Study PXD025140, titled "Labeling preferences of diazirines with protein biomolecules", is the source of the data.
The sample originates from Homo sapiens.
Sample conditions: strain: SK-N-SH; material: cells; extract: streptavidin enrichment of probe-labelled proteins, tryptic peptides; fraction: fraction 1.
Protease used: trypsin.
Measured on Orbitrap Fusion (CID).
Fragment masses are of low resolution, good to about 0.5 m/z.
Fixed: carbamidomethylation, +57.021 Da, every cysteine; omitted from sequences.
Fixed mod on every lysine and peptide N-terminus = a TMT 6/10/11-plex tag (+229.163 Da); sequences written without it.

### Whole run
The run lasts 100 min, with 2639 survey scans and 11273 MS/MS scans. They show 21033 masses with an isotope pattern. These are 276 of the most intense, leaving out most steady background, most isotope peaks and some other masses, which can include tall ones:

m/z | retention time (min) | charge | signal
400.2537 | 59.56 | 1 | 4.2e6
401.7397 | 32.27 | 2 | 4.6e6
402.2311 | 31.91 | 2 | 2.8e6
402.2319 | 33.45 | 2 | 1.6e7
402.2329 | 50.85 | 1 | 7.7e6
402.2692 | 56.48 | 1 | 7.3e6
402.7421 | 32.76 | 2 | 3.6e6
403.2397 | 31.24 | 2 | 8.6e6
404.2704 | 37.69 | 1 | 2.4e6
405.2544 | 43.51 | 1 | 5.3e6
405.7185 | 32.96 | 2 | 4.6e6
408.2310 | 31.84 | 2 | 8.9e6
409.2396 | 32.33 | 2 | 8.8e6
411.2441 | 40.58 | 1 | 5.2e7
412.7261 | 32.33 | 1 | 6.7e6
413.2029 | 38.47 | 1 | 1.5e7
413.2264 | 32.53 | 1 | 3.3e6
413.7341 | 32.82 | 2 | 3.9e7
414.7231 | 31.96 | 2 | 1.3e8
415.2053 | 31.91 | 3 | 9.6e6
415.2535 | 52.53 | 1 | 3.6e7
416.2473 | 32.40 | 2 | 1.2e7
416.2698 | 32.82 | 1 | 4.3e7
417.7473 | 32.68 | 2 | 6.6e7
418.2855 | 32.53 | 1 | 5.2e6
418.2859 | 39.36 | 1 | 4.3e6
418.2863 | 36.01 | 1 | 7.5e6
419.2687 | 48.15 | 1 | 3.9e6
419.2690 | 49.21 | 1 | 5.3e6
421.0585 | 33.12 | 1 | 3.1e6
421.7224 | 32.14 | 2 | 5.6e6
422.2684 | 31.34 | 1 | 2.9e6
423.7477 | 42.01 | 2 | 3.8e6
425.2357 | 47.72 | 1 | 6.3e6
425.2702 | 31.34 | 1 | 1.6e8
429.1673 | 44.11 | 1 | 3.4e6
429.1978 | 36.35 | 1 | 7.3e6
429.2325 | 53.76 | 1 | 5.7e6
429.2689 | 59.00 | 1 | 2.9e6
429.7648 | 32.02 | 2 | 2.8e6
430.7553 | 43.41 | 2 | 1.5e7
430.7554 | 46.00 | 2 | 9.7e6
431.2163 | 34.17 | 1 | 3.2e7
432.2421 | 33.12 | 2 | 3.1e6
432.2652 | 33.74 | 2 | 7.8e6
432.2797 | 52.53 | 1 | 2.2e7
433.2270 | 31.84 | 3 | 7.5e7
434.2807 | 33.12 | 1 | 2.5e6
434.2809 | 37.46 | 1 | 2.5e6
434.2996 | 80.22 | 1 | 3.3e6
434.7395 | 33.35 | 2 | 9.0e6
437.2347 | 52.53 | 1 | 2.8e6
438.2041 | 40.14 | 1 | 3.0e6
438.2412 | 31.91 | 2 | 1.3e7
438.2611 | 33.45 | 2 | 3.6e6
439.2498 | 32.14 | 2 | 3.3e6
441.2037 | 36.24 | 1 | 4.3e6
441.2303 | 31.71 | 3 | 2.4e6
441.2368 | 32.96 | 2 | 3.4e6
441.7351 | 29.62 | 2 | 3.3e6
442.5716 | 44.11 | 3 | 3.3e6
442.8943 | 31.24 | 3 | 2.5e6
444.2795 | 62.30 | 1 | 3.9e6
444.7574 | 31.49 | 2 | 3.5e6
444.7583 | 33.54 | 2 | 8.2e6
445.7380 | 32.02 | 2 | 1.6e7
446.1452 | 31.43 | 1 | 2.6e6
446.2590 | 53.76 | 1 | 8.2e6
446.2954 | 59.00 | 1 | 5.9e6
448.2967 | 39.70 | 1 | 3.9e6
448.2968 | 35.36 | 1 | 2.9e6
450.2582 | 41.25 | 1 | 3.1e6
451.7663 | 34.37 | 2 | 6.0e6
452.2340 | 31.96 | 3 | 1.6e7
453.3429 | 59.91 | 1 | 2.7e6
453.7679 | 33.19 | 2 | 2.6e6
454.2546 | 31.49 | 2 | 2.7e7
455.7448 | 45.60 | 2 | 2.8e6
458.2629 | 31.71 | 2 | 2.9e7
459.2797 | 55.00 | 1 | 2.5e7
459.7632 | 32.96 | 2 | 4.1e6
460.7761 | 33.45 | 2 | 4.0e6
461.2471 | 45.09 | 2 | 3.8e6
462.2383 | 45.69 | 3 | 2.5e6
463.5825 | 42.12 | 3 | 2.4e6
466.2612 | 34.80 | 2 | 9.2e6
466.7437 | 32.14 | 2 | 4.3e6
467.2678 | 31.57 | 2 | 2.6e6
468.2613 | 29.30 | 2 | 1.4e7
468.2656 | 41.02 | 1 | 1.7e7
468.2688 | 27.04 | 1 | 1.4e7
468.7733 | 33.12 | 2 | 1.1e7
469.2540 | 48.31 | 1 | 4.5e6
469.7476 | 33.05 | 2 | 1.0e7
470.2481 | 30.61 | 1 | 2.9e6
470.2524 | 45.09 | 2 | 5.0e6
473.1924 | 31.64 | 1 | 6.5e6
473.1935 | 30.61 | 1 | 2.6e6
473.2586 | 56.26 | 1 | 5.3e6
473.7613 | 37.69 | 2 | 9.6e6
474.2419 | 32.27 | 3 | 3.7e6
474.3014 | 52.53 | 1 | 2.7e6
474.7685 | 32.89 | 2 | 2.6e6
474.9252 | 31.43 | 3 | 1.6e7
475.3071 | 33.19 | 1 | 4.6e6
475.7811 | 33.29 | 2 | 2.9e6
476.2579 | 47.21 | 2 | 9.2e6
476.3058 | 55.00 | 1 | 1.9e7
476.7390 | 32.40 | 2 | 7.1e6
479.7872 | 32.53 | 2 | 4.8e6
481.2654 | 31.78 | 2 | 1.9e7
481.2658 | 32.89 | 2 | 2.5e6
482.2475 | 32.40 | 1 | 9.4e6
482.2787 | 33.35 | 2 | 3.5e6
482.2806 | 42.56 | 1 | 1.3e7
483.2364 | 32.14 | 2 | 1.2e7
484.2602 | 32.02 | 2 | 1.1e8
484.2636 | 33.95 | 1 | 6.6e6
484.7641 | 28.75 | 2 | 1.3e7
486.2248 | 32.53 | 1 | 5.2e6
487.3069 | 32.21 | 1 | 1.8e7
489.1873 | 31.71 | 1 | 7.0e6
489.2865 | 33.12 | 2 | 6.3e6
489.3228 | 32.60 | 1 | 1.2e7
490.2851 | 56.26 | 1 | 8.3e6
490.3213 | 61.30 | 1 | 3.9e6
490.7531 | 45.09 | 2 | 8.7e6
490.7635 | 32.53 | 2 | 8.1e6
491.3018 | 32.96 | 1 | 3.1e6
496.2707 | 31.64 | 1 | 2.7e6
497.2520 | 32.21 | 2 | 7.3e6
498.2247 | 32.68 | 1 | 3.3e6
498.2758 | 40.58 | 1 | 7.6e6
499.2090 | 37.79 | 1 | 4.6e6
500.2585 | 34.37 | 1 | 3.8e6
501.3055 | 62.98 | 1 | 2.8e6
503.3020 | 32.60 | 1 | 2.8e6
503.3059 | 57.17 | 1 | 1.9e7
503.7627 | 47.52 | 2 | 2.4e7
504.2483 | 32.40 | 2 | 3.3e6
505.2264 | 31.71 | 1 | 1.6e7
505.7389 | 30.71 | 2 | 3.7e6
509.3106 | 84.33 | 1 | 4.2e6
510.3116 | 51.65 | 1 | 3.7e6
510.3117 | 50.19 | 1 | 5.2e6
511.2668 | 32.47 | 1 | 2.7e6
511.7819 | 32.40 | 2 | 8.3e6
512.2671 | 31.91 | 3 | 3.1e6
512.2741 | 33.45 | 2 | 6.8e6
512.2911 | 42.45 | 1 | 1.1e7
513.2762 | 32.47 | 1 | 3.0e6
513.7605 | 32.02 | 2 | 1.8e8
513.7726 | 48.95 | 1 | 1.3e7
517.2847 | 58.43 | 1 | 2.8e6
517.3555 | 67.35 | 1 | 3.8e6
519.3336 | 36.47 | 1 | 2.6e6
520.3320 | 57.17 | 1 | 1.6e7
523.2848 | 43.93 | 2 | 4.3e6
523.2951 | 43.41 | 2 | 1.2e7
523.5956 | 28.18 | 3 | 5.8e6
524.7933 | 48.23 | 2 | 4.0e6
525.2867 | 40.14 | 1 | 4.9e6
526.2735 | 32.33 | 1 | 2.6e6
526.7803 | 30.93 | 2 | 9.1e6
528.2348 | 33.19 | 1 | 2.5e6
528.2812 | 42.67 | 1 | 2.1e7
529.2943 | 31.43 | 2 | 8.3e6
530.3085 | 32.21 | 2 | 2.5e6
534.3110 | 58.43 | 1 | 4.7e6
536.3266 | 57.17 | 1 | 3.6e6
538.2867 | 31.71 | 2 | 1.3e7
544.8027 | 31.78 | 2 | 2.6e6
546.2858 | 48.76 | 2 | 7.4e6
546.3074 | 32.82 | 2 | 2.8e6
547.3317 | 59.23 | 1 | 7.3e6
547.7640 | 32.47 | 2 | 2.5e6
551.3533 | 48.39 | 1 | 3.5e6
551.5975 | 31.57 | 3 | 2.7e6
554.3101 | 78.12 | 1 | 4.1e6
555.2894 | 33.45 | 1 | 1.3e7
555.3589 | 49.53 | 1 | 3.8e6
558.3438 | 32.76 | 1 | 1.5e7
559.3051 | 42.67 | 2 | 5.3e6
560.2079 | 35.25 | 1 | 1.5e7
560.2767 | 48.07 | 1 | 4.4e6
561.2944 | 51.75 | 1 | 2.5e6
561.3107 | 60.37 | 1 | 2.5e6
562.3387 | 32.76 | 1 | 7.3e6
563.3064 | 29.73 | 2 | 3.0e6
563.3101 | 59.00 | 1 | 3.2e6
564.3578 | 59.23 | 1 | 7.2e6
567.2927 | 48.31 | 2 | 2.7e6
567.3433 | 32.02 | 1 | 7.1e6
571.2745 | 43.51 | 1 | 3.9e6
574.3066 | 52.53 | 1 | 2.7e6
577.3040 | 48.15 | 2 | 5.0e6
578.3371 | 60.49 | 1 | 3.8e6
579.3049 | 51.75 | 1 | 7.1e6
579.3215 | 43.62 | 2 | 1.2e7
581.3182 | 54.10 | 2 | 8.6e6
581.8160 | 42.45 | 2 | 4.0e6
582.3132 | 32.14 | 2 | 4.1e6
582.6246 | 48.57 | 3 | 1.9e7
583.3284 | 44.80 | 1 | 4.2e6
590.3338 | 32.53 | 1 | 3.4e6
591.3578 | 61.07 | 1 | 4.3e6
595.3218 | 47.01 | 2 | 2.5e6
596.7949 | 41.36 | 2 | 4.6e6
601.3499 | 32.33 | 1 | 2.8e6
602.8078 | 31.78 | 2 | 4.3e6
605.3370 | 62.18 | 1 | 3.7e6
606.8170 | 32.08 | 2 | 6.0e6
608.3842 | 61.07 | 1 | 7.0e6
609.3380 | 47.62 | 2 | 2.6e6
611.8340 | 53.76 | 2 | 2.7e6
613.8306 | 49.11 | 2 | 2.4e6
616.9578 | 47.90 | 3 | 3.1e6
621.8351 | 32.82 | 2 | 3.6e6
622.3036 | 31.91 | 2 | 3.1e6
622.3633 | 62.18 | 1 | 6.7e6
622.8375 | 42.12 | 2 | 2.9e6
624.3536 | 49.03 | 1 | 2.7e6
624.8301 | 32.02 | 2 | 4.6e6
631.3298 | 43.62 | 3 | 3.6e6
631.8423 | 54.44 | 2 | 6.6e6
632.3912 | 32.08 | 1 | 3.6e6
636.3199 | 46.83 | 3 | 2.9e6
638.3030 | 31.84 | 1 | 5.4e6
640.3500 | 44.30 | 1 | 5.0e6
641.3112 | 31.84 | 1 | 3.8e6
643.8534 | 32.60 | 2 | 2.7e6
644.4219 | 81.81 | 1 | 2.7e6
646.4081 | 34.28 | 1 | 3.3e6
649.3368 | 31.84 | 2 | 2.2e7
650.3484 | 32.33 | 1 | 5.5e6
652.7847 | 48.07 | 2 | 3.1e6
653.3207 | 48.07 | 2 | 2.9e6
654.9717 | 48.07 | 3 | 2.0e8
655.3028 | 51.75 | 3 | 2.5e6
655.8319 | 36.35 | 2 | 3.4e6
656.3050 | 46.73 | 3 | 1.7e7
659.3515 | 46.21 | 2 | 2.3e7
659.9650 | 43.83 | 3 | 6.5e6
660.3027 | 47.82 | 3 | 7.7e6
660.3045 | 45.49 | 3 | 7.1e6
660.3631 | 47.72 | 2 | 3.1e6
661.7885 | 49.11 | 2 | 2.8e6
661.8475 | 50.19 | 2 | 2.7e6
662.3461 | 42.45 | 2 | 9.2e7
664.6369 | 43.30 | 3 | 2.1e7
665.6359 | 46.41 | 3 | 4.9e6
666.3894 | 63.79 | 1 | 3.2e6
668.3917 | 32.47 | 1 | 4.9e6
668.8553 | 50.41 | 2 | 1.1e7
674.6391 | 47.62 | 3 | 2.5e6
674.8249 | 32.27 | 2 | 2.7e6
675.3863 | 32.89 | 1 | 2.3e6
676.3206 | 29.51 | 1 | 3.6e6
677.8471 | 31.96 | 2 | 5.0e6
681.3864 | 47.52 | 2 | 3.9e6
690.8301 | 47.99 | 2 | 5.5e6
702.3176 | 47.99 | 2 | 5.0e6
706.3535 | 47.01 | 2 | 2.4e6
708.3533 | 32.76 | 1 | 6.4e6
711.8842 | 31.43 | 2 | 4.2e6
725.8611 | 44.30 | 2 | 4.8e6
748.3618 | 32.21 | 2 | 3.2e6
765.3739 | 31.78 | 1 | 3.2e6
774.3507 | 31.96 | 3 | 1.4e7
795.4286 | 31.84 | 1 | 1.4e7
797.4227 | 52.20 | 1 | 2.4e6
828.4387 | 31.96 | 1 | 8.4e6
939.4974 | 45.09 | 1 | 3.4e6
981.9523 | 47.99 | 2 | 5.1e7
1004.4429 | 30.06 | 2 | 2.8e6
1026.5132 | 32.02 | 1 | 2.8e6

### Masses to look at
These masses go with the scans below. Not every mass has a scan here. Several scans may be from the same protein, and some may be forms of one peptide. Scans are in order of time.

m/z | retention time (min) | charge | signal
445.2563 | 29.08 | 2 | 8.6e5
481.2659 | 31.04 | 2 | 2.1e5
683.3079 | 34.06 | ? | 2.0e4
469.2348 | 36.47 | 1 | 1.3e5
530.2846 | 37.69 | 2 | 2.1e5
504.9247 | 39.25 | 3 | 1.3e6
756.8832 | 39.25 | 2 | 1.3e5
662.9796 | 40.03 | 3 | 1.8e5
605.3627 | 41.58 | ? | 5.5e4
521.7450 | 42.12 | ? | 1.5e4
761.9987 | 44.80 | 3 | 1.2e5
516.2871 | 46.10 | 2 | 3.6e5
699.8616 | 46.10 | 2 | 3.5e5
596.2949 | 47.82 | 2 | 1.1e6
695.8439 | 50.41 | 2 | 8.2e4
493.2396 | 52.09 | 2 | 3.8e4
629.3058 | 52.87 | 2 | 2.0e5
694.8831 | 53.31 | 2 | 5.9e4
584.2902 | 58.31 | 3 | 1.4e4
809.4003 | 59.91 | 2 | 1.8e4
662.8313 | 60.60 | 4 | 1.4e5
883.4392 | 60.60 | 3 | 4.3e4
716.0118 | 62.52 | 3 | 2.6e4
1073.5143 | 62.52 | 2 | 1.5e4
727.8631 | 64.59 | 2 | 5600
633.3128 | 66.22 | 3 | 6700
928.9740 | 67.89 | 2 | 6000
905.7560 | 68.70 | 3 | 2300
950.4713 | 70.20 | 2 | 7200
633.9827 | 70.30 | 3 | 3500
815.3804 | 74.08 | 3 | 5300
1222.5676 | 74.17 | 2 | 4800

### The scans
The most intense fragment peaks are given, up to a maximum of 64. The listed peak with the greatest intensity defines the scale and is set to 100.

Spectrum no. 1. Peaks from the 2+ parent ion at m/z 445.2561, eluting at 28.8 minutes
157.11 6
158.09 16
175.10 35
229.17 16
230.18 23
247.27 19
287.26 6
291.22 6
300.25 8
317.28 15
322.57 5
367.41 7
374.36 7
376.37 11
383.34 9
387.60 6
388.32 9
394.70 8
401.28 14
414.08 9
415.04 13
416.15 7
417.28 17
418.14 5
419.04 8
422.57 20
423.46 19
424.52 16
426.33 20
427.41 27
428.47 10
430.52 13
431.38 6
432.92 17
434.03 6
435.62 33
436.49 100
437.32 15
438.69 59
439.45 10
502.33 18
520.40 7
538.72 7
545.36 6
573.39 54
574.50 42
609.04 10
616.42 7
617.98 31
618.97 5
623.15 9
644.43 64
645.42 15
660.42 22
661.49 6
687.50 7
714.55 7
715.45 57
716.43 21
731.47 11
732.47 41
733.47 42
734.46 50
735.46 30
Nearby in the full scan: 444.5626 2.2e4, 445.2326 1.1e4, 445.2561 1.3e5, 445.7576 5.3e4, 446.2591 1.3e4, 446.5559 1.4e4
Labelled peaks:
| m/z | ion |
|---|---|
| 436.49 | p-H2O 2+ |
| 644.43 | b(5) |
| 715.45 | b(6) |
| 573.39 | y(6) |
| 175.10 | y(1) |
| 716.43 | b(6) isotope |
| 502.33 | b(3) |
| 229.17 | y(2)-NH3 |
| 317.28 | y(3) or b(1) |
| 645.42 | b(5) isotope |
| 388.32 | y(4) |
| 300.25 | y(3)-NH3 |
| 687.50 | a(6) |
| 616.42 | a(5) |
| 374.36 | b(2) |
| 287.26 | y(6) 2+ |
| 545.36 | a(4) |
| 157.11 | y(1)-H2O |
Peptide: SGQAAAR
Match probability: 98%

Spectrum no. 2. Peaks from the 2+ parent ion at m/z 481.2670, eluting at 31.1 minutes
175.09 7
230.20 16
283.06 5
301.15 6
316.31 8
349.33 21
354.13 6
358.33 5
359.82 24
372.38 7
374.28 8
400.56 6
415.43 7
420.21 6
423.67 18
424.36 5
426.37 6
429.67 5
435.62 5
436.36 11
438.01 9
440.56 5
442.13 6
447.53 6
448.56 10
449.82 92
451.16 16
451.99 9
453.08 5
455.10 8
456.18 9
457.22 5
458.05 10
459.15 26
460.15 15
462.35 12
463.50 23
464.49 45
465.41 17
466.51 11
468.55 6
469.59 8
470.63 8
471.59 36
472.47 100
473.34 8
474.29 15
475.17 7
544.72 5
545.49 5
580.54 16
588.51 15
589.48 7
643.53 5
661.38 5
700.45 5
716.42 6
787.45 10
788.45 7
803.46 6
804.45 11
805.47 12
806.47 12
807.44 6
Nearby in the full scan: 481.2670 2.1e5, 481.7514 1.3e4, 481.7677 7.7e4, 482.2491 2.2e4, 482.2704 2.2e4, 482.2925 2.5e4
Labelled peaks:
| m/z | ion |
|---|---|
| 472.47 | p-H2O 2+ |
| 459.15 | b(3) |
| 588.51 | b(4) |
| 787.45 | b(6) |
| 374.28 | y(3) |
| 175.09 | y(1) |
| 372.38 | b(2) |
| 589.48 | b(4) isotope |
| 354.13 | b(2)-H2O |
| 301.15 | b(1) |
| 716.42 | b(5) |
| 661.38 | y(6) |
Peptide: AASEQAR
Match probability: 95%

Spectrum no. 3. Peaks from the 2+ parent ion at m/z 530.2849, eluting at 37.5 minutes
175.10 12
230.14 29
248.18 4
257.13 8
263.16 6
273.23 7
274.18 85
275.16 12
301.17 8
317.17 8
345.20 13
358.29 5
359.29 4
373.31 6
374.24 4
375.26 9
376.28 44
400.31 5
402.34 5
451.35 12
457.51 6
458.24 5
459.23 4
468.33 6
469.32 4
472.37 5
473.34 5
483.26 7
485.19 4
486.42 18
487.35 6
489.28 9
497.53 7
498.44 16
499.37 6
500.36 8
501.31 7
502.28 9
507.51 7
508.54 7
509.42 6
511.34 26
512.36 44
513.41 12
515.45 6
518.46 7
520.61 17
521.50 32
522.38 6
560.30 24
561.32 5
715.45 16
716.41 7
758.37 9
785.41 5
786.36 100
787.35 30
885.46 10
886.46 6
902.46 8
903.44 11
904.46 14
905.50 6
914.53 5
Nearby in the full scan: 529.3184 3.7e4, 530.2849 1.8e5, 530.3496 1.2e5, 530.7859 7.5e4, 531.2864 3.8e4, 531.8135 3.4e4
Labelled peaks:
| m/z | ion |
|---|---|
| 786.36 | b(6) |
| 274.18 | y(2) |
| 521.50 | p-H2O 2+ |
| 787.35 | b(6) isotope |
| 560.30 | b(4) |
| 715.45 | y(7) |
| 345.20 | b(1) |
| 175.10 | y(1) |
| 885.46 | b(7) |
| 758.37 | a(6) |
| 489.28 | b(3) |
| 257.13 | y(2)-NH3 |
| 317.17 | a(1) |
| 500.36 | y(4) |
| 716.41 | y(7) isotope |
| 483.26 | y(4)-NH3 |
| 886.46 | b(7) isotope |
| 561.32 | b(4) isotope |
| 358.29 | y(7) 2+ |
| 402.34 | b(2) |
Peptide: DGSAPEVR
Match probability: 98%

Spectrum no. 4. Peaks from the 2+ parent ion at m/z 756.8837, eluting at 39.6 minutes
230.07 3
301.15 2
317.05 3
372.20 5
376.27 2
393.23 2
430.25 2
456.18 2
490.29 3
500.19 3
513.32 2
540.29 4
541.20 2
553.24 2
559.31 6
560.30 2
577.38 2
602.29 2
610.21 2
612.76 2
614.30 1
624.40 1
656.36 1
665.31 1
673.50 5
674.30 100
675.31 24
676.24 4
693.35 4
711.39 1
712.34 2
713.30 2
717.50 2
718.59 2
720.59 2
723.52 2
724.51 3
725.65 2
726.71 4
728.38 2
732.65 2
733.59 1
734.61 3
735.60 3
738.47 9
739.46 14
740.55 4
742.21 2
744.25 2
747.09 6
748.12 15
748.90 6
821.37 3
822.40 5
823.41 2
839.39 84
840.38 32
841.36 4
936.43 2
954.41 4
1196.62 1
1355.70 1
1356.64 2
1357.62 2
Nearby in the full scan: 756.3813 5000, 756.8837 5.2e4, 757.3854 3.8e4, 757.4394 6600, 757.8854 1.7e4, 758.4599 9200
Labelled peaks:
| m/z | ion |
|---|---|
| 674.30 | b(4) |
| 839.39 | y(7) |
| 840.38 | y(7) isotope |
| 675.31 | b(4) isotope |
| 748.12 | p-H2O 2+ |
| 559.31 | b(3) |
| 822.40 | y(7)-NH3 |
| 954.41 | y(8) |
| 821.37 | y(7)-H2O |
| 724.51 | y(6)-H2O |
| 317.05 | b(1) |
| 560.30 | b(3) isotope |
| 376.27 | y(3) |
| 823.41 | y(7)-NH3 isotope |
Peptide: SLEDPQTHSNR
Match probability: 99%

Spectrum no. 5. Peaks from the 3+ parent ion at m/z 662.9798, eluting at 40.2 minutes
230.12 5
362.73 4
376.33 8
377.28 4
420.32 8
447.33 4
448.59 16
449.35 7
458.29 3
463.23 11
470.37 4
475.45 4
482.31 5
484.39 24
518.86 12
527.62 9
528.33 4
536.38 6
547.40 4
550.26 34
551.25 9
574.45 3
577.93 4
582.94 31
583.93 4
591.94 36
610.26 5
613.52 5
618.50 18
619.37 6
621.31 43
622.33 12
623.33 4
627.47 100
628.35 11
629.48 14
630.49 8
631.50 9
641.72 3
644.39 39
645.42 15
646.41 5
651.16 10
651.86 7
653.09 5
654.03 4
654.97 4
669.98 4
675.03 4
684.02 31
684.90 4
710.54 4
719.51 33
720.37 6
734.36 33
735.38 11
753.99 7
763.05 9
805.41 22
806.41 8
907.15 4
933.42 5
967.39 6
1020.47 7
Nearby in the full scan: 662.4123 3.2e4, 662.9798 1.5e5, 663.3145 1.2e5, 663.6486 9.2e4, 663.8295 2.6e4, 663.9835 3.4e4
Labelled peaks:
| m/z | ion |
|---|---|
| 627.47 | b(10) 2+ |
| 621.31 | y(5) |
| 591.94 | b(9) 2+ |
| 550.26 | y(4) |
| 734.36 | y(6) |
| 719.51 | b(12) 2+ |
| 684.02 | b(11) 2+ |
| 582.94 | b(9)-H2O 2+ |
| 484.39 | b(7) 2+ |
| 805.41 | y(7) |
| 618.50 | b(10)-H2O 2+ |
| 448.59 | b(6) 2+ |
| 518.86 | b(8)-H2O 2+ |
| 622.33 | y(5) isotope |
| 463.23 | y(3) |
| 735.38 | y(6) isotope |
| 763.05 | b(13) 2+ |
| 551.25 | y(4) isotope |
| 527.62 | b(8) 2+ |
| 806.41 | y(7) isotope |
| 420.32 | b(5) 2+ |
| 1020.47 | y(9) |
| 967.39 | b(7) |
| 933.42 | y(8) |
| 610.26 | b(3) |
| 482.31 | b(2) |
| 907.15 | b(15) 2+ |
| 362.73 | b(4) 2+ |
Peptide: DHQNDGASQALASCQR
Match probability: 99%

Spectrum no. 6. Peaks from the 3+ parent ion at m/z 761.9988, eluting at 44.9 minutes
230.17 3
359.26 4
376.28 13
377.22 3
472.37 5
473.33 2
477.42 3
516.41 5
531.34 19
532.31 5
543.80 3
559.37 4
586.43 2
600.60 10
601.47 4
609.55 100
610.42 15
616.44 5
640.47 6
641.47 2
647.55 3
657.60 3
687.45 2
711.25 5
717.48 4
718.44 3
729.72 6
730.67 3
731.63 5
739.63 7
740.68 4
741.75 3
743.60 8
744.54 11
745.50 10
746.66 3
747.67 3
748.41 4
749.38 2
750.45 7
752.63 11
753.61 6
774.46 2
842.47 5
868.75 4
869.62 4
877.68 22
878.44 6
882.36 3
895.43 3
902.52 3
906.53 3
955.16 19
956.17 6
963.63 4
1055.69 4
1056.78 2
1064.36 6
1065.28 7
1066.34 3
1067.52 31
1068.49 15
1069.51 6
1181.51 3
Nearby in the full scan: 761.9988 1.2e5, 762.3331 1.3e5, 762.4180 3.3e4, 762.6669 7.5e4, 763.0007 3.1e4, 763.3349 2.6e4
Labelled peaks:
| m/z | ion |
|---|---|
| 609.55 | y(13) 2+ |
| 1067.52 | b(8) |
| 877.68 | y(18) 2+ |
| 531.34 | b(3) |
| 955.16 | b(18) 2+ |
| 1068.49 | b(8) isotope |
| 376.28 | y(3) |
| 600.60 | y(13)-H2O 2+ |
| 532.31 | b(3) isotope |
| 748.41 | b(5) |
| 1055.69 | b(20) 2+ |
| 963.63 | y(20) 2+ |
| 1181.51 | b(10) |
| 377.22 | y(3) isotope |
| 895.43 | b(6) |
| 902.52 | y(9)-NH3 |
| 749.38 | b(5) isotope |
Peptide: EGDCGFGDGGPSGASGRDNSR
Match probability: 90%

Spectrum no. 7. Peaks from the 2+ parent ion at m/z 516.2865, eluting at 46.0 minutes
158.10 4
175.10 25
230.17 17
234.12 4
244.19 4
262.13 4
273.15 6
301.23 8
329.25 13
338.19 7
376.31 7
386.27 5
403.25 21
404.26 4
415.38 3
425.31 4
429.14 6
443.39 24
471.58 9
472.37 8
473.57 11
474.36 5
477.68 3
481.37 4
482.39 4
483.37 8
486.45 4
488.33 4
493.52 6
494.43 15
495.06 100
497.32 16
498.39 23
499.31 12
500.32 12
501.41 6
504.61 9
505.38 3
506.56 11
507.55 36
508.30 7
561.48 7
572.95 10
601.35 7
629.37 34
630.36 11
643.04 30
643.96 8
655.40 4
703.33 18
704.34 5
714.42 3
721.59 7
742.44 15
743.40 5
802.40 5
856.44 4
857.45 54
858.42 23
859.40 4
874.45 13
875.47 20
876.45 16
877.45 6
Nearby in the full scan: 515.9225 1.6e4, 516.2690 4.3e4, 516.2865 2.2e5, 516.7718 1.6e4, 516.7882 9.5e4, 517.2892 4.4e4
Labelled peaks:
| m/z | ion |
|---|---|
| 857.45 | b(6) |
| 507.55 | p-H2O 2+ |
| 629.37 | b(4) |
| 175.10 | y(1) |
| 858.42 | b(6) isotope |
| 403.25 | y(3) |
| 703.33 | y(6) |
| 742.44 | b(5) |
| 329.25 | b(1) |
| 500.32 | b(3) |
| 630.36 | b(4) isotope |
| 301.23 | a(1) |
| 483.37 | b(3)-NH3 |
| 601.35 | a(4) |
| 273.15 | y(2)-NH3 |
| 743.40 | b(5) isotope |
| 386.27 | b(2) |
| 704.34 | y(6) isotope |
| 404.26 | y(3) isotope |
| 482.39 | b(3)-H2O |
| 158.10 | y(1)-NH3 |
| 714.42 | a(5) |
Peptide: VGNEIDR
Match probability: 99%

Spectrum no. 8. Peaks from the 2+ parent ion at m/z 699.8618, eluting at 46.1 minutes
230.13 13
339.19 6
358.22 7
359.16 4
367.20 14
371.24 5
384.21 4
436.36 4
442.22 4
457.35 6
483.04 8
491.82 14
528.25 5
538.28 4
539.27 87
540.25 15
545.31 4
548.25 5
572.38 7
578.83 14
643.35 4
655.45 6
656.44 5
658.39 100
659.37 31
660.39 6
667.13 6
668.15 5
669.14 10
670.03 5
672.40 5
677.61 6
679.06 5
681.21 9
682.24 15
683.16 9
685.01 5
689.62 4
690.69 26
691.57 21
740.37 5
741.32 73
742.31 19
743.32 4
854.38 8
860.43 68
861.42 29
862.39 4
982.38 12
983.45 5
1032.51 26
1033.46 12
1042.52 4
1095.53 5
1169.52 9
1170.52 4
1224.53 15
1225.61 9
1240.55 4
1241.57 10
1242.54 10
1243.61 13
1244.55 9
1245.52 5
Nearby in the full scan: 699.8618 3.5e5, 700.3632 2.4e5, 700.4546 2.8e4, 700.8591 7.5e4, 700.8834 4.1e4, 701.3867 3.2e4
Labelled peaks:
| m/z | ion |
|---|---|
| 658.39 | y(5) |
| 539.27 | b(3) |
| 741.32 | b(5) |
| 860.43 | y(7) |
| 659.37 | y(5) isotope |
| 861.42 | y(7) isotope |
| 1032.51 | y(9) |
| 690.69 | p-H2O 2+ |
| 742.31 | b(5) isotope |
| 540.25 | b(3) isotope |
| 1224.53 | b(9) |
| 491.82 | b(7) 2+ |
| 367.20 | b(1) |
| 1033.46 | y(9) isotope |
| 982.38 | b(7) |
| 1225.61 | b(9) isotope |
| 854.38 | b(6) |
| 339.19 | a(1) |
| 983.45 | b(7) isotope |
| 528.25 | y(4)-NH3 |
| 1095.53 | b(8) |
| 545.31 | y(4) |
Peptide: HGDSDLQLER
Match probability: 99%

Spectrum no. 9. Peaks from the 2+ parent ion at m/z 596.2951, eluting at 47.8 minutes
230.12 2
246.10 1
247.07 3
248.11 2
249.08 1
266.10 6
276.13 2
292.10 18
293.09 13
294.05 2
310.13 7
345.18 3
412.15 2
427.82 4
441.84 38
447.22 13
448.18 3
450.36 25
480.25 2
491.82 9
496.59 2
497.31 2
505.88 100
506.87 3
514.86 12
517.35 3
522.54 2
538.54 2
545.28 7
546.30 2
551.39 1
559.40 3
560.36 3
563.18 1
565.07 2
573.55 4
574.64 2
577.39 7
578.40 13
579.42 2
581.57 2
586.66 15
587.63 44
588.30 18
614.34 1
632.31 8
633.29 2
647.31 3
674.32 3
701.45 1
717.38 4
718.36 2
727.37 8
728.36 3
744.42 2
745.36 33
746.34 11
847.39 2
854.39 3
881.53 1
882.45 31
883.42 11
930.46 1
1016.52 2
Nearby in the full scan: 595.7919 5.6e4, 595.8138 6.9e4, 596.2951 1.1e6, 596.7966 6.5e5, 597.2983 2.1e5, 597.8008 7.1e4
Labelled peaks:
| m/z | ion |
|---|---|
| 505.88 | b(7) 2+ |
| 587.63 | p-H2O 2+ |
| 441.84 | b(6) 2+ |
| 745.36 | b(5) |
| 882.45 | b(6) |
| 292.10 | y(2)-H2O |
| 447.22 | y(3) |
| 883.42 | b(6) isotope |
| 746.34 | b(5) isotope |
| 727.37 | b(5)-H2O |
| 632.31 | b(4) |
| 310.13 | y(2) |
| 545.28 | b(3) |
| 717.38 | a(5) |
| 560.36 | y(4) |
| 448.18 | y(3) isotope |
| 517.35 | a(3) |
| 647.31 | y(5) |
| 728.36 | b(5)-H2O isotope |
| 345.18 | b(1) |
| 633.29 | b(4) isotope |
| 546.30 | b(3) isotope |
Peptide: DAESIHQY
Match probability: 99%

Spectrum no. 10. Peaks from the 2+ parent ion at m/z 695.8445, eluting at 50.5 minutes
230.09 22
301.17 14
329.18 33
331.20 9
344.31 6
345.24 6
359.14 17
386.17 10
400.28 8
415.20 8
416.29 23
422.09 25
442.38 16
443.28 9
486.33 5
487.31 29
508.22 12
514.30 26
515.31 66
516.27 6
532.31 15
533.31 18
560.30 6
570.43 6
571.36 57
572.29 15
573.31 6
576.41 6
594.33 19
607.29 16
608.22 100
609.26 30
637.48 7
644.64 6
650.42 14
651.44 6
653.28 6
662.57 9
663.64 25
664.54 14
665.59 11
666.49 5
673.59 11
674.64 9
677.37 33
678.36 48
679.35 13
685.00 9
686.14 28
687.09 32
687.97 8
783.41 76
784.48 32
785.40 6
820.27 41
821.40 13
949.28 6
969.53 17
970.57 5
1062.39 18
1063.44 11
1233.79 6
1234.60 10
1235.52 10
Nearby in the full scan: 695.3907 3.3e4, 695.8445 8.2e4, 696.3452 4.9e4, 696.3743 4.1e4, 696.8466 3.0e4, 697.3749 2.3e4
Labelled peaks:
| m/z | ion |
|---|---|
| 608.22 | y(5) |
| 783.41 | b(5) |
| 571.36 | b(3) |
| 820.27 | y(7) |
| 329.18 | b(1) |
| 784.48 | b(5) isotope |
| 687.09 | p-H2O 2+ |
| 609.26 | y(5) isotope |
| 422.09 | y(3) |
| 1062.39 | y(9) |
| 969.53 | b(7) |
| 442.38 | b(2) |
| 572.29 | b(3) isotope |
| 301.17 | a(1) |
| 650.42 | b(4)-H2O |
| 821.40 | y(7) isotope |
| 1063.44 | y(9) isotope |
| 949.28 | y(8) |
| 651.44 | b(4)-H2O isotope |
| 970.57 | b(7) isotope |
Peptide: VLEPDGESCR
Match probability: 99%

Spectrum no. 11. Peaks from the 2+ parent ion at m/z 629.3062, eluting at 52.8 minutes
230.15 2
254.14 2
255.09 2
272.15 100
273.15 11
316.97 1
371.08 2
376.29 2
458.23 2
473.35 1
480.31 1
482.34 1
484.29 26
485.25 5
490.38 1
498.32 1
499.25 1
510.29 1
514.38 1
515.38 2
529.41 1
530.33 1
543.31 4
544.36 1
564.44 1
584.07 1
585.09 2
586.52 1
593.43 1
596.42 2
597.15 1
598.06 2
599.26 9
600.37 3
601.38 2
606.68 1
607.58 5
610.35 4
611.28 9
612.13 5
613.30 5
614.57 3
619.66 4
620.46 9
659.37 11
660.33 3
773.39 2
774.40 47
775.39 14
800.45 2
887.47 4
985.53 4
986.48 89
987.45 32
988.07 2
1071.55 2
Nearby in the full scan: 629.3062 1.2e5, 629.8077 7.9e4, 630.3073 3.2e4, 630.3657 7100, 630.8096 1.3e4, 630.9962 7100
Labelled peaks:
| m/z | ion |
|---|---|
| 272.15 | y(2) |
| 986.48 | b(6) |
| 774.40 | b(4) |
| 987.45 | b(6) isotope |
| 484.29 | y(4) |
| 775.39 | b(4) isotope |
| 659.37 | b(3) |
| 599.26 | y(5) |
| 620.46 | p-H2O 2+ |
| 485.25 | y(4) isotope |
| 660.33 | b(3) isotope |
| 600.37 | y(5) isotope |
| 255.09 | y(2)-NH3 |
| 254.14 | y(2)-H2O |
Peptide: QWDDPDPR
Match probability: 90%

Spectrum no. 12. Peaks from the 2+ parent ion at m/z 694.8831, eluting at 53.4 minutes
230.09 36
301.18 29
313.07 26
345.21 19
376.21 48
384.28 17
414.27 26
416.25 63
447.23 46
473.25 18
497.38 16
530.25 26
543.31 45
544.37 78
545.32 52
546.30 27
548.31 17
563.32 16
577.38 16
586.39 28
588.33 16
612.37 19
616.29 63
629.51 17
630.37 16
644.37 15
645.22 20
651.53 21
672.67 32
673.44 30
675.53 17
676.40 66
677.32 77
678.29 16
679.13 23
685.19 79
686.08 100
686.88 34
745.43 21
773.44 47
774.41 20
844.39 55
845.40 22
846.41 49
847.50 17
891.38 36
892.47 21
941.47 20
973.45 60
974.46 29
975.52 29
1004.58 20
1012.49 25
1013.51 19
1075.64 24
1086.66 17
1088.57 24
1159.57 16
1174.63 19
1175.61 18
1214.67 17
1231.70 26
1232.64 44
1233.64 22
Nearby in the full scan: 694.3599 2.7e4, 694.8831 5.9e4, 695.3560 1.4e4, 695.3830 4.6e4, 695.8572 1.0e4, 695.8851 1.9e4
Labelled peaks:
| m/z | ion |
|---|---|
| 686.08 | p-H2O 2+ |
| 616.29 | y(5) |
| 416.25 | y(3) |
| 973.45 | b(7) |
| 844.39 | b(6) |
| 846.41 | y(7) |
| 773.44 | b(5) |
| 543.31 | b(3) |
| 974.46 | b(7) isotope |
| 301.18 | b(1) |
| 414.27 | b(2) |
| 1088.57 | y(9) |
| 845.40 | b(6) isotope |
| 745.43 | y(6) |
| 774.41 | b(5) isotope |
| 1214.67 | b(9) |
| 1086.66 | b(8) |
| 847.50 | y(7) isotope |
| 644.37 | b(4) |
Peptide: AIETEAELQR
Match probability: 99%

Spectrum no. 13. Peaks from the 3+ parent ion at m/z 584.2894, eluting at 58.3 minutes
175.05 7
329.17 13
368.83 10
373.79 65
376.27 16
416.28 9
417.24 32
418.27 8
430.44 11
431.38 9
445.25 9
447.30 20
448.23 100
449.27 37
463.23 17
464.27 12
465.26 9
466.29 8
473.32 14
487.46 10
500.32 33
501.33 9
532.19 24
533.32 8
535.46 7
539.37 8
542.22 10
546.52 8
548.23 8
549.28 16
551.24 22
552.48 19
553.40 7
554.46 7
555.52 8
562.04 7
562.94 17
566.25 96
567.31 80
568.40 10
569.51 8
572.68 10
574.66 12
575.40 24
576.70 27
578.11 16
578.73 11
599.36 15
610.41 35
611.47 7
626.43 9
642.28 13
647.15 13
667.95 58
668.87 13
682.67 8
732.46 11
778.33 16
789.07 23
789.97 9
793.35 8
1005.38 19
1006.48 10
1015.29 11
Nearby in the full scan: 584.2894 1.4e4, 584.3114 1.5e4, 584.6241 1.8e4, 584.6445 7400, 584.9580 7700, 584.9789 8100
Labelled peaks:
| m/z | ion |
|---|---|
| 373.79 | b(5) 2+ |
| 667.95 | b(10) 2+ |
| 610.41 | b(9) 2+ |
| 417.24 | y(3) |
| 532.19 | y(4) |
| 789.07 | b(12) 2+ |
| 1005.38 | y(8) |
| 778.33 | y(6) |
| 647.15 | y(5) |
| 487.46 | b(7) 2+ |
| 1006.48 | y(8) isotope |
| 418.27 | y(3) isotope |
| 533.32 | y(4) isotope |
| 175.05 | y(1) |
Peptide: RGSTDNLMDDIER
Match probability: 99%

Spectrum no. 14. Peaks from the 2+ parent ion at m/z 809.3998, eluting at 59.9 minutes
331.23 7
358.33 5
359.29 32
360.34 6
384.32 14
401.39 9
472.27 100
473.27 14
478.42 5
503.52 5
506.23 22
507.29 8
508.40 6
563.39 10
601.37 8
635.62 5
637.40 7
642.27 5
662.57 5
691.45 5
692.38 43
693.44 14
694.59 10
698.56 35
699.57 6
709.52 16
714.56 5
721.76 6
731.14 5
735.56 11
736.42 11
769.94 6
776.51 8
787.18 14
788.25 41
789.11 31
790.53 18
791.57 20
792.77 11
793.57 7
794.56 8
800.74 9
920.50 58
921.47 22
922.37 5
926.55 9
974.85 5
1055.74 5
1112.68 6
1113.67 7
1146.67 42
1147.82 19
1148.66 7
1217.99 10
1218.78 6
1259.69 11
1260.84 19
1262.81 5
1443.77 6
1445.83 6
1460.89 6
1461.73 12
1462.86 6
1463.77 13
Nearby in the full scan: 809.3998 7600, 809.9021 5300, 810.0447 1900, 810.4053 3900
Labelled peaks:
| m/z | ion |
|---|---|
| 472.27 | y(4) |
| 920.50 | b(6) |
| 692.38 | b(4) |
| 1146.67 | b(8) |
| 698.56 | y(6) |
| 359.29 | b(1) |
| 506.23 | b(2) |
| 921.47 | b(6) isotope |
| 1147.82 | b(8) isotope |
| 384.32 | y(3)-NH3 |
| 473.27 | y(4) isotope |
| 693.44 | b(4) isotope |
| 1259.69 | y(11) |
| 563.39 | b(3) |
| 800.74 | p-H2O 2+ |
| 401.39 | y(3) |
| 926.55 | y(8) |
| 601.37 | y(5) |
| 507.29 | b(2) isotope |
| 331.23 | a(1) |
| 1443.77 | b(11) |
| 699.57 | y(6) isotope |
| 360.34 | b(1) isotope |
| 1112.68 | y(10) |
| 478.42 | a(2) |
Peptide: EFGEDIPEAPER
Match probability: 99%

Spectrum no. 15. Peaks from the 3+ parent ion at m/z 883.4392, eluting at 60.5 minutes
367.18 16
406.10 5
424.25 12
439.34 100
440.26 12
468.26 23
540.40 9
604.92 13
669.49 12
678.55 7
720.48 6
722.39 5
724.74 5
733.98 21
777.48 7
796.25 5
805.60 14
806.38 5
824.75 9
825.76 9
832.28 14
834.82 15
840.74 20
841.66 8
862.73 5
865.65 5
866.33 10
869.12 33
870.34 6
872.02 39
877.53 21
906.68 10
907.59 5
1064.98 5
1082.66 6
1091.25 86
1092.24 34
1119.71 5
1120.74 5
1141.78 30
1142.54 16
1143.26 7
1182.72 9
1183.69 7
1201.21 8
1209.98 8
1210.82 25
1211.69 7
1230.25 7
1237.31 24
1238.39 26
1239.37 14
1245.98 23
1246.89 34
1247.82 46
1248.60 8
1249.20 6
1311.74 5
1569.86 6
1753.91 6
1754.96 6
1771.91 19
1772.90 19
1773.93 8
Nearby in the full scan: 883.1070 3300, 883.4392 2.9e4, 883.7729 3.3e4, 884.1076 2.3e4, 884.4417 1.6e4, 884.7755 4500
Labelled peaks:
| m/z | ion |
|---|---|
| 439.34 | y(5) 2+ |
| 1091.25 | y(16) 2+ |
| 872.02 | y(12) 2+ |
| 1141.78 | y(17) 2+ |
| 468.26 | b(2) |
| 733.98 | y(10) 2+ |
| 877.53 | y(5) |
| 1772.90 | b(13) isotope |
| 1771.91 | b(13) |
| 367.18 | b(1) |
| 834.82 | b(17) 3+ |
| 805.60 | b(16) 3+ |
| 604.92 | y(8) 2+ |
| 669.49 | y(9) 2+ |
| 906.68 | b(6) |
| 540.40 | y(7) 2+ |
| 1182.72 | b(8) |
| 1143.26 | b(15) 2+ |
| 1183.69 | b(8) isotope |
| 678.55 | b(4) |
| 777.48 | b(5) |
| 1569.86 | b(11) |
| 1754.96 | b(13)-H2O isotope |
| 1753.91 | b(13)-H2O |
| 1311.74 | b(9) |
| 1064.98 | b(14) 2+ |
| 724.74 | y(10)-H2O 2+ |
| 907.59 | b(6) isotope |
Peptide: HTPLVEFEEEESDKRESE
Match probability: 99%

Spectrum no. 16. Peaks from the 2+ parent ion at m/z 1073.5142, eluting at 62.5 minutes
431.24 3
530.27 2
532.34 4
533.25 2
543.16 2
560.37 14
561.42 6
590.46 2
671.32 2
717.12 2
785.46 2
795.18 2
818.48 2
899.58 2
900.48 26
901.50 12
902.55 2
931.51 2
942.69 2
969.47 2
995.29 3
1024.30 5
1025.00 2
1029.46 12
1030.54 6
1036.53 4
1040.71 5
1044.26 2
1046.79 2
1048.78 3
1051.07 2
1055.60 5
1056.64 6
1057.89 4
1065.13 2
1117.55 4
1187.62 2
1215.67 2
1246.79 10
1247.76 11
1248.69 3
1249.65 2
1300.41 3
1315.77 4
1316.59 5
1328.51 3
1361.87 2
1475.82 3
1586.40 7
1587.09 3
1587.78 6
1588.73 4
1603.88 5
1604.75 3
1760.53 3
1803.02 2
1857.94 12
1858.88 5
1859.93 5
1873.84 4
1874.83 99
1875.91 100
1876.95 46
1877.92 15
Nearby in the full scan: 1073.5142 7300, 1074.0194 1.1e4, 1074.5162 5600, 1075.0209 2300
Labelled peaks:
| m/z | ion |
|---|---|
| 1875.91 | b(15) isotope |
| 1874.83 | b(15) |
| 900.48 | b(6) |
| 560.37 | b(3) |
| 1857.94 | b(15)-NH3 |
| 1029.46 | b(7) |
| 901.50 | b(6) isotope |
| 1246.79 | y(11) |
| 561.42 | b(3) isotope |
| 1030.54 | b(7) isotope |
| 1858.88 | b(15)-NH3 isotope |
| 1603.88 | b(12) |
| 1117.55 | y(10) |
| 532.34 | a(3) |
| 431.24 | b(2) |
| 1604.75 | b(12) isotope |
| 1328.51 | b(10) |
| 1475.82 | b(11) |
| 818.48 | y(7) |
| 785.46 | b(5) |
| 1803.02 | y(16) |
| 671.32 | y(6) |
Peptide: NSEPQDEGELFQGVDPR
Match probability: 99%

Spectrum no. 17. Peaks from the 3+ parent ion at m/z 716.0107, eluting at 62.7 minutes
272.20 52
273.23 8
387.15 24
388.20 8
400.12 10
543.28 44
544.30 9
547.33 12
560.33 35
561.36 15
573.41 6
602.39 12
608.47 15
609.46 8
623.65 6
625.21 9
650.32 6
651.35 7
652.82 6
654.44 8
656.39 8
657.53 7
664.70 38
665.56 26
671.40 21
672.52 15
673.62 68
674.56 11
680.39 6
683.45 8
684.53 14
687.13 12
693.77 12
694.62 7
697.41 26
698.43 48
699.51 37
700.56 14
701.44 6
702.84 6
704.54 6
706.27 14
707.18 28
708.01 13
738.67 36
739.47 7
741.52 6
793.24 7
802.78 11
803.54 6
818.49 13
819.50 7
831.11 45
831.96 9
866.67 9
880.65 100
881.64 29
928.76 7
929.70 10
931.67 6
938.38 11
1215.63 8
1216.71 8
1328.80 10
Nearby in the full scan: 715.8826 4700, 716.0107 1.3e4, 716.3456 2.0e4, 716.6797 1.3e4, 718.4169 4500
Same neutral mass as scan 16, at another charge and at about the same time. The peaks in common include scan 16's b(3), y(6) and y(7).
Labelled peaks:
| m/z | ion |
|---|---|
| 880.65 | b(14) 2+ |
| 272.20 | y(2) |
| 831.11 | b(13) 2+ |
| 543.28 | y(5) |
| 664.70 | b(10) 2+ |
| 738.67 | b(11) 2+ |
| 560.33 | b(3) |
| 387.15 | y(3) |
| 671.40 | y(6) |
| 608.47 | b(9) 2+ |
| 561.36 | b(3) isotope |
| 818.49 | y(7) |
| 938.38 | b(15) 2+ |
| 802.78 | b(12) 2+ |
| 544.30 | y(5) isotope |
| 1215.63 | b(9) |
| 388.20 | y(3) isotope |
| 654.44 | y(6)-NH3 |
| 819.50 | y(7) isotope |
| 931.67 | y(8) |
Peptide: NSEPQDEGELFQGVDPR
Match probability: 99%

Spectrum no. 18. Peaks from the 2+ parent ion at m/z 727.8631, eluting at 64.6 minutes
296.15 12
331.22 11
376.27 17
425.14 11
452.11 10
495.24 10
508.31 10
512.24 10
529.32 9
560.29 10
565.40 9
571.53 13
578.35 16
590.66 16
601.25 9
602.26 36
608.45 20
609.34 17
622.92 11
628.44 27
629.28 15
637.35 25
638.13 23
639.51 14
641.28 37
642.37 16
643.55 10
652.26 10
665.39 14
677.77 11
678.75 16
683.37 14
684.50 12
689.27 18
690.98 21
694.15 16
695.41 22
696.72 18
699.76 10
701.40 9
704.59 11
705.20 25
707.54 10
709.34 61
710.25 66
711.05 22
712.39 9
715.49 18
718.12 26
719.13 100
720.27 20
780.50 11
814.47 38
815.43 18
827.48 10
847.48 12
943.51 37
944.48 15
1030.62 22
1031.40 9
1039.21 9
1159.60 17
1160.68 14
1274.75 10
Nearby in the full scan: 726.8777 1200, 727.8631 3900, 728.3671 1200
Labelled peaks:
| m/z | ion |
|---|---|
| 719.13 | p-H2O 2+ |
| 814.47 | b(6) |
| 641.28 | y(5) |
| 943.51 | b(7) |
| 628.44 | b(4) |
| 1030.62 | b(8) |
| 715.49 | b(5) |
| 815.43 | b(6) isotope |
| 1159.60 | b(9) |
| 642.37 | y(5) isotope |
| 944.48 | b(7) isotope |
| 1160.68 | b(9) isotope |
| 296.15 | y(2) |
| 425.14 | y(3) |
| 512.24 | y(4) |
| 495.24 | y(4)-NH3 |
| 827.48 | y(7) |
| 529.32 | b(3) |
Peptide: LGEVSVESENY
Match probability: 99%

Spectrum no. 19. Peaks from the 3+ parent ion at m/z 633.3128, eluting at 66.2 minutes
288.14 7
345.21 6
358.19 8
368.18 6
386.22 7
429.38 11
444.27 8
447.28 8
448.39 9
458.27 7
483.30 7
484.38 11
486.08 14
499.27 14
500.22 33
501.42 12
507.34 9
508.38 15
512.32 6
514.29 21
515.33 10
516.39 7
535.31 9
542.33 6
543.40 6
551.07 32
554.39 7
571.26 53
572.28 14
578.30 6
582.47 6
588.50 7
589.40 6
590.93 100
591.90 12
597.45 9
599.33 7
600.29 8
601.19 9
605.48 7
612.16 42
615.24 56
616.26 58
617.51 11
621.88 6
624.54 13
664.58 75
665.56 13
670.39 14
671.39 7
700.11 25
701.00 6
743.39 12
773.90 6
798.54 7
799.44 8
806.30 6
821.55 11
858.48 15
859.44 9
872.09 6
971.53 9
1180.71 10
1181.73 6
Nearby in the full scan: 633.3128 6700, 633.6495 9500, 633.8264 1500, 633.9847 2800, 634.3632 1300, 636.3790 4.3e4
Labelled peaks:
| m/z | ion |
|---|---|
| 664.58 | b(10) 2+ |
| 615.24 | b(9) 2+ |
| 571.26 | y(5) |
| 500.22 | y(4) |
| 551.07 | b(8) 2+ |
| 700.11 | b(11) 2+ |
| 858.48 | b(6) |
| 572.28 | y(5) isotope |
| 670.39 | y(6) |
| 743.39 | b(5) |
| 501.42 | y(4) isotope |
| 821.55 | b(13) 2+ |
| 859.44 | b(6) isotope |
| 971.53 | b(7) |
| 386.22 | y(3) |
| 671.39 | y(6) isotope |
| 872.09 | b(14) 2+ |
| 578.30 | y(10) 2+ |
| 368.18 | y(3)-H2O |
Peptide: LADDVDLEQVANETH
Match probability: 90%

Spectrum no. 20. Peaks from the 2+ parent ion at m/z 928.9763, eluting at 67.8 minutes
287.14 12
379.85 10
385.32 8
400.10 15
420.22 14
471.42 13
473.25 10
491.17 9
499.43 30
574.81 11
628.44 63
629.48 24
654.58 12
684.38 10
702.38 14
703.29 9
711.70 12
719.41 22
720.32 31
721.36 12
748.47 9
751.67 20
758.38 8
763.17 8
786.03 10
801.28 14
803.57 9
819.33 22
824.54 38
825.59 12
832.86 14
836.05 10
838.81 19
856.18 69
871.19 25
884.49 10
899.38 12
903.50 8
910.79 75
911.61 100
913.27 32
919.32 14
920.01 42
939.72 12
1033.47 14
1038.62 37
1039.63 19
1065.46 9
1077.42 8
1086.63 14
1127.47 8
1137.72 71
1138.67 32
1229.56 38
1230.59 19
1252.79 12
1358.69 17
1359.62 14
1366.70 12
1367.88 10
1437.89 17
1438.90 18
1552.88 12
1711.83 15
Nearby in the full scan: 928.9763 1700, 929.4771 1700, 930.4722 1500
Labelled peaks:
| m/z | ion |
|---|---|
| 911.61 | a(7) |
| 1137.72 | b(9) |
| 628.44 | b(4) |
| 920.01 | p-H2O 2+ |
| 1229.56 | y(12) |
| 824.54 | b(6) |
| 1038.62 | b(8) |
| 1138.67 | b(9) isotope |
| 720.32 | y(7) |
| 499.43 | b(3) |
| 629.48 | b(4) isotope |
| 819.33 | y(8) |
| 1039.63 | b(8) isotope |
| 1230.59 | y(12) isotope |
| 1438.90 | b(12) isotope |
| 1437.89 | b(12) |
| 1358.69 | y(13) |
| 420.22 | y(4) |
| 702.38 | y(7)-H2O |
| 1033.47 | y(10) |
| 1359.62 | y(13) isotope |
| 471.42 | a(3) |
| 1366.70 | b(11) |
| 1252.79 | b(10) |
| 287.14 | b(1) or y(3)-H2O |
| 825.59 | b(6) isotope |
| 939.72 | b(7) |
| 1552.88 | b(13) |
| 721.36 | y(7) isotope |
| 473.25 | y(5)-H2O |
| 1367.88 | b(11) isotope |
| 491.17 | y(5) |
Peptide: GLVEPVDVVDNADGTQ
Match probability: 99%

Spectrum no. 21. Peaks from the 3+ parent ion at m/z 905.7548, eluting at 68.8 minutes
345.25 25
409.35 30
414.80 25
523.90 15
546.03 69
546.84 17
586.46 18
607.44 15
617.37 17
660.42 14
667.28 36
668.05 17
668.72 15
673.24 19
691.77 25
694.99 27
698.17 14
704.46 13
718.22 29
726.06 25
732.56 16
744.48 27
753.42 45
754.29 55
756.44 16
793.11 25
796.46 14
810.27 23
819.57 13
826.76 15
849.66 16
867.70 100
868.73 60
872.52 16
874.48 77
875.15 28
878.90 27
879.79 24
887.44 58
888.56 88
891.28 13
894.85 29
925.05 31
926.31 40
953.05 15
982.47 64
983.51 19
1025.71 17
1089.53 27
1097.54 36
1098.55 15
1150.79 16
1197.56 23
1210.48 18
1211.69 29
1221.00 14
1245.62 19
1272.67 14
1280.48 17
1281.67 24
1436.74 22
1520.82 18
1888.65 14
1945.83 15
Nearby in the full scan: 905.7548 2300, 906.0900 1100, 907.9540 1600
Labelled peaks:
| m/z | ion |
|---|---|
| 867.70 | b(13) 2+ |
| 546.03 | b(7) 2+ |
| 982.47 | y(8) |
| 753.42 | b(11) 2+ |
| 667.28 | y(5) |
| 1097.54 | y(9) |
| 925.05 | b(14) 2+ |
| 409.35 | y(3) |
| 718.22 | b(10) 2+ |
| 744.48 | b(11)-H2O 2+ |
| 1089.53 | b(17) 2+ |
| 691.77 | y(12) 2+ |
| 345.25 | b(1) |
| 414.80 | b(5) 2+ |
| 1281.67 | y(11) |
| 1197.56 | b(19) 2+ |
| 810.27 | b(12) 2+ |
| 983.51 | y(8) isotope |
| 1210.48 | y(10) |
| 1098.55 | y(9) isotope |
| 796.46 | y(6) |
Peptide: DRVIDFDENTALDDAEEESFR
Match probability: 99%

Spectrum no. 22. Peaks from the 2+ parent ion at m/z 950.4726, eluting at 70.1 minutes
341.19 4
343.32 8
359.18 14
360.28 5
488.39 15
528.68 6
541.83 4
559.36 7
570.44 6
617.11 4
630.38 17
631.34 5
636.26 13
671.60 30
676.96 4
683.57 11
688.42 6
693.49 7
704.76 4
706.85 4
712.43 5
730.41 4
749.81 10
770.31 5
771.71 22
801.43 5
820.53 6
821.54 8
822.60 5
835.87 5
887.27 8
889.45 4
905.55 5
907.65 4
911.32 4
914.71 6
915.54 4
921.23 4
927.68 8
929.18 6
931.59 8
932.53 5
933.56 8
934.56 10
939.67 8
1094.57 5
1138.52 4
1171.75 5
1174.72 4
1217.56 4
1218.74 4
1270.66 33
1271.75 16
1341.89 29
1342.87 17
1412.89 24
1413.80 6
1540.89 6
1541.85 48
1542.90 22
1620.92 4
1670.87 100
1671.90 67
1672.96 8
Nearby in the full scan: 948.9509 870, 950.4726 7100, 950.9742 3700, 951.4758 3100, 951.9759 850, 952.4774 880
Labelled peaks:
| m/z | ion |
|---|---|
| 1670.87 | b(14) |
| 1671.90 | b(14) isotope |
| 1541.85 | b(13) |
| 1270.66 | b(10) |
| 1341.89 | b(11) |
| 1412.89 | b(12) |
| 1542.90 | b(13) isotope |
| 630.38 | y(6) |
| 1342.87 | b(11) isotope |
| 1271.75 | b(10) isotope |
| 488.39 | y(4) |
| 359.18 | y(3) |
| 683.57 | b(5) |
| 343.32 | b(1) |
| 927.68 | b(7) |
| 559.36 | y(5) |
| 1540.89 | y(15)-NH3 |
| 1413.80 | b(12) isotope |
| 570.44 | b(4) |
| 1171.75 | b(9) |
| 631.34 | y(6) isotope |
| 712.43 | y(7)-NH3 |
| 360.28 | y(3) isotope |
| 1217.56 | y(11) |
| 341.19 | y(3)-H2O |
Peptide: LGLGIDEDEVAAEEPN
Match probability: 99%

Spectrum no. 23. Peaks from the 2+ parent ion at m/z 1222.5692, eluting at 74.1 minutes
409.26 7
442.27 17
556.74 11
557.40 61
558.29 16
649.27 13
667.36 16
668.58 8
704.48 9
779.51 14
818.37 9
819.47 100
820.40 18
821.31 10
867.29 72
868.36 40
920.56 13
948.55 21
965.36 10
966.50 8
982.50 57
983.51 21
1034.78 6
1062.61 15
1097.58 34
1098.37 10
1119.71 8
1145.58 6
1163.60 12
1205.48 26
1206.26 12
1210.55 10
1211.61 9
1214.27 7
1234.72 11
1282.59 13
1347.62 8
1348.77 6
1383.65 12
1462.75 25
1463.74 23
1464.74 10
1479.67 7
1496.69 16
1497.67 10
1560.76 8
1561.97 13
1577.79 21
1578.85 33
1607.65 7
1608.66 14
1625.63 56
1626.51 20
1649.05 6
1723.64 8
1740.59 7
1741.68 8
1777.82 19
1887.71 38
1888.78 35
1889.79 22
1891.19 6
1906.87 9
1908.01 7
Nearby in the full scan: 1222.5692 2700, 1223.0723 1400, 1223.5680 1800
Relative to scan 21, the neutral mass is about 271.12 Da lighter. Shared peaks include that scan's y(3), y(5), y(8), y(9) and y(10).
Labelled peaks:
| m/z | ion |
|---|---|
| 819.47 | b(5) |
| 867.29 | y(7) |
| 557.40 | b(3) |
| 982.50 | y(8) |
| 1625.63 | y(14) |
| 868.36 | y(7) isotope |
| 1887.71 | y(16) |
| 1888.78 | y(16) isotope |
| 1097.58 | y(9) |
| 1462.75 | b(11) |
| 1463.74 | b(11) isotope |
| 948.55 | b(6) |
| 1577.79 | b(12) |
| 983.51 | y(8) isotope |
| 1626.51 | y(14) isotope |
| 1777.82 | b(14) |
| 820.40 | b(5) isotope |
| 442.27 | b(2) |
| 558.29 | b(3) isotope |
| 667.36 | y(5) |
| 1496.69 | y(13) |
| 1062.61 | b(7) |
| 1608.66 | y(14)-NH3 |
| 649.27 | y(5)-H2O |
| 920.56 | a(6) |
| 1163.60 | b(8) |
| 1234.72 | b(9) |
| 1210.55 | y(10) |
| 965.36 | y(8)-NH3 |
| 1497.67 | y(13) isotope |
| 1211.61 | y(10) isotope |
| 1906.87 | b(15) |
| 704.48 | b(4) |
| 1560.76 | b(12)-NH3 |
| 1723.64 | y(15)-NH3 |
| 1347.62 | b(10) |
| 409.26 | y(3) |
| 1479.67 | y(13)-NH3 |
| 1908.01 | b(15) isotope |
| 1607.65 | y(14)-H2O |
| 1145.58 | b(8)-H2O |
| 1348.77 | b(10) isotope |
Peptide: VIDFDENTALDDAEEESFR
Match probability: 99%

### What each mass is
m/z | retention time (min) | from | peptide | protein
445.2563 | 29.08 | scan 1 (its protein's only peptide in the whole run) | SGQAAAR | CPNE1 (or a close relative) (rests on one peptide)
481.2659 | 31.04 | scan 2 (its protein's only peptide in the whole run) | AASEQAR | IKBKG (rests on one peptide)
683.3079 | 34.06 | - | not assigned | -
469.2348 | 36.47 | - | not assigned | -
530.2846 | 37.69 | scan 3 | DGSAPEVR | VGF
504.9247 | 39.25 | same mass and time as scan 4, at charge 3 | SLEDPQTHSNR | HSP90AB1
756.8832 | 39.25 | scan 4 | SLEDPQTHSNR | HSP90AB1
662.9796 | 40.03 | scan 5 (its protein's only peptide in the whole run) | DHQNDGASQALASCQR | LMAN1 (rests on one peptide)
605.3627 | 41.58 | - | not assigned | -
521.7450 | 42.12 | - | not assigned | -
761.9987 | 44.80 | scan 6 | EGDCGFGDGGPSGASGRDNSR | CPD
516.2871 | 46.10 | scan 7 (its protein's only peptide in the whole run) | VGNEIDR | ST6GALNAC3 (rests on one peptide)
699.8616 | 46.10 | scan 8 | HGDSDLQLER | TUBB4B (or a close relative)
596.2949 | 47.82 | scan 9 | DAESIHQY | NPEPPS
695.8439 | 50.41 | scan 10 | VLEPDGESCR | LRP1
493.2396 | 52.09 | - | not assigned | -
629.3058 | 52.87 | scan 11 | QWDDPDPR | FASN
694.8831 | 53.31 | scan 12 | AIETEAELQR | MVP
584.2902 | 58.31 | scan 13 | RGSTDNLMDDIER | CCT8
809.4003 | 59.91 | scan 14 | EFGEDIPEAPER | NARS1
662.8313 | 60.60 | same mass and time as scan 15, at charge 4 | HTPLVEFEEEESDKRESE | MCCC1
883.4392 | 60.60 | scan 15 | HTPLVEFEEEESDKRESE | MCCC1
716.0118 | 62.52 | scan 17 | NSEPQDEGELFQGVDPR | VGF
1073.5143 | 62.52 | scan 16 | NSEPQDEGELFQGVDPR | VGF
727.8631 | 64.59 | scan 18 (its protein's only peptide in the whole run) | LGEVSVESENY | NASP (rests on one peptide)
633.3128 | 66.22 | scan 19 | LADDVDLEQVANETH | VCP
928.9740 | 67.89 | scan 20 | GLVEPVDVVDNADGTQ | FLNA
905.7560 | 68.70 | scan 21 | DRVIDFDENTALDDAEEESFR | RCN2
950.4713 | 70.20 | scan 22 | LGLGIDEDEVAAEEPN | HSP90AB1
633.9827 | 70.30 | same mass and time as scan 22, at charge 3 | LGLGIDEDEVAAEEPN | HSP90AB1
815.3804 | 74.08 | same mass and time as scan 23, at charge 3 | VIDFDENTALDDAEEESFR | RCN2
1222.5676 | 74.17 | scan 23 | VIDFDENTALDDAEEESFR | RCN2

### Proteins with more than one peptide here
- Scans 3, 16 and 17: 2 peptides of Neurosecretory protein VGF (VGF, O15240). These scans cover residues 53-60 and 64-80 of its 615 residues.
- Scans 4 and 22: 2 peptides of Heat shock protein HSP 90-beta (HSP90AB1, P08238). These scans cover residues 669-679 and 686-701 of its 724 residues.
- Scans 21 and 23: 2 peptides of Reticulocalbin-2 (RCN2, Q14257). These scans cover residues 128-148 of its 317 residues.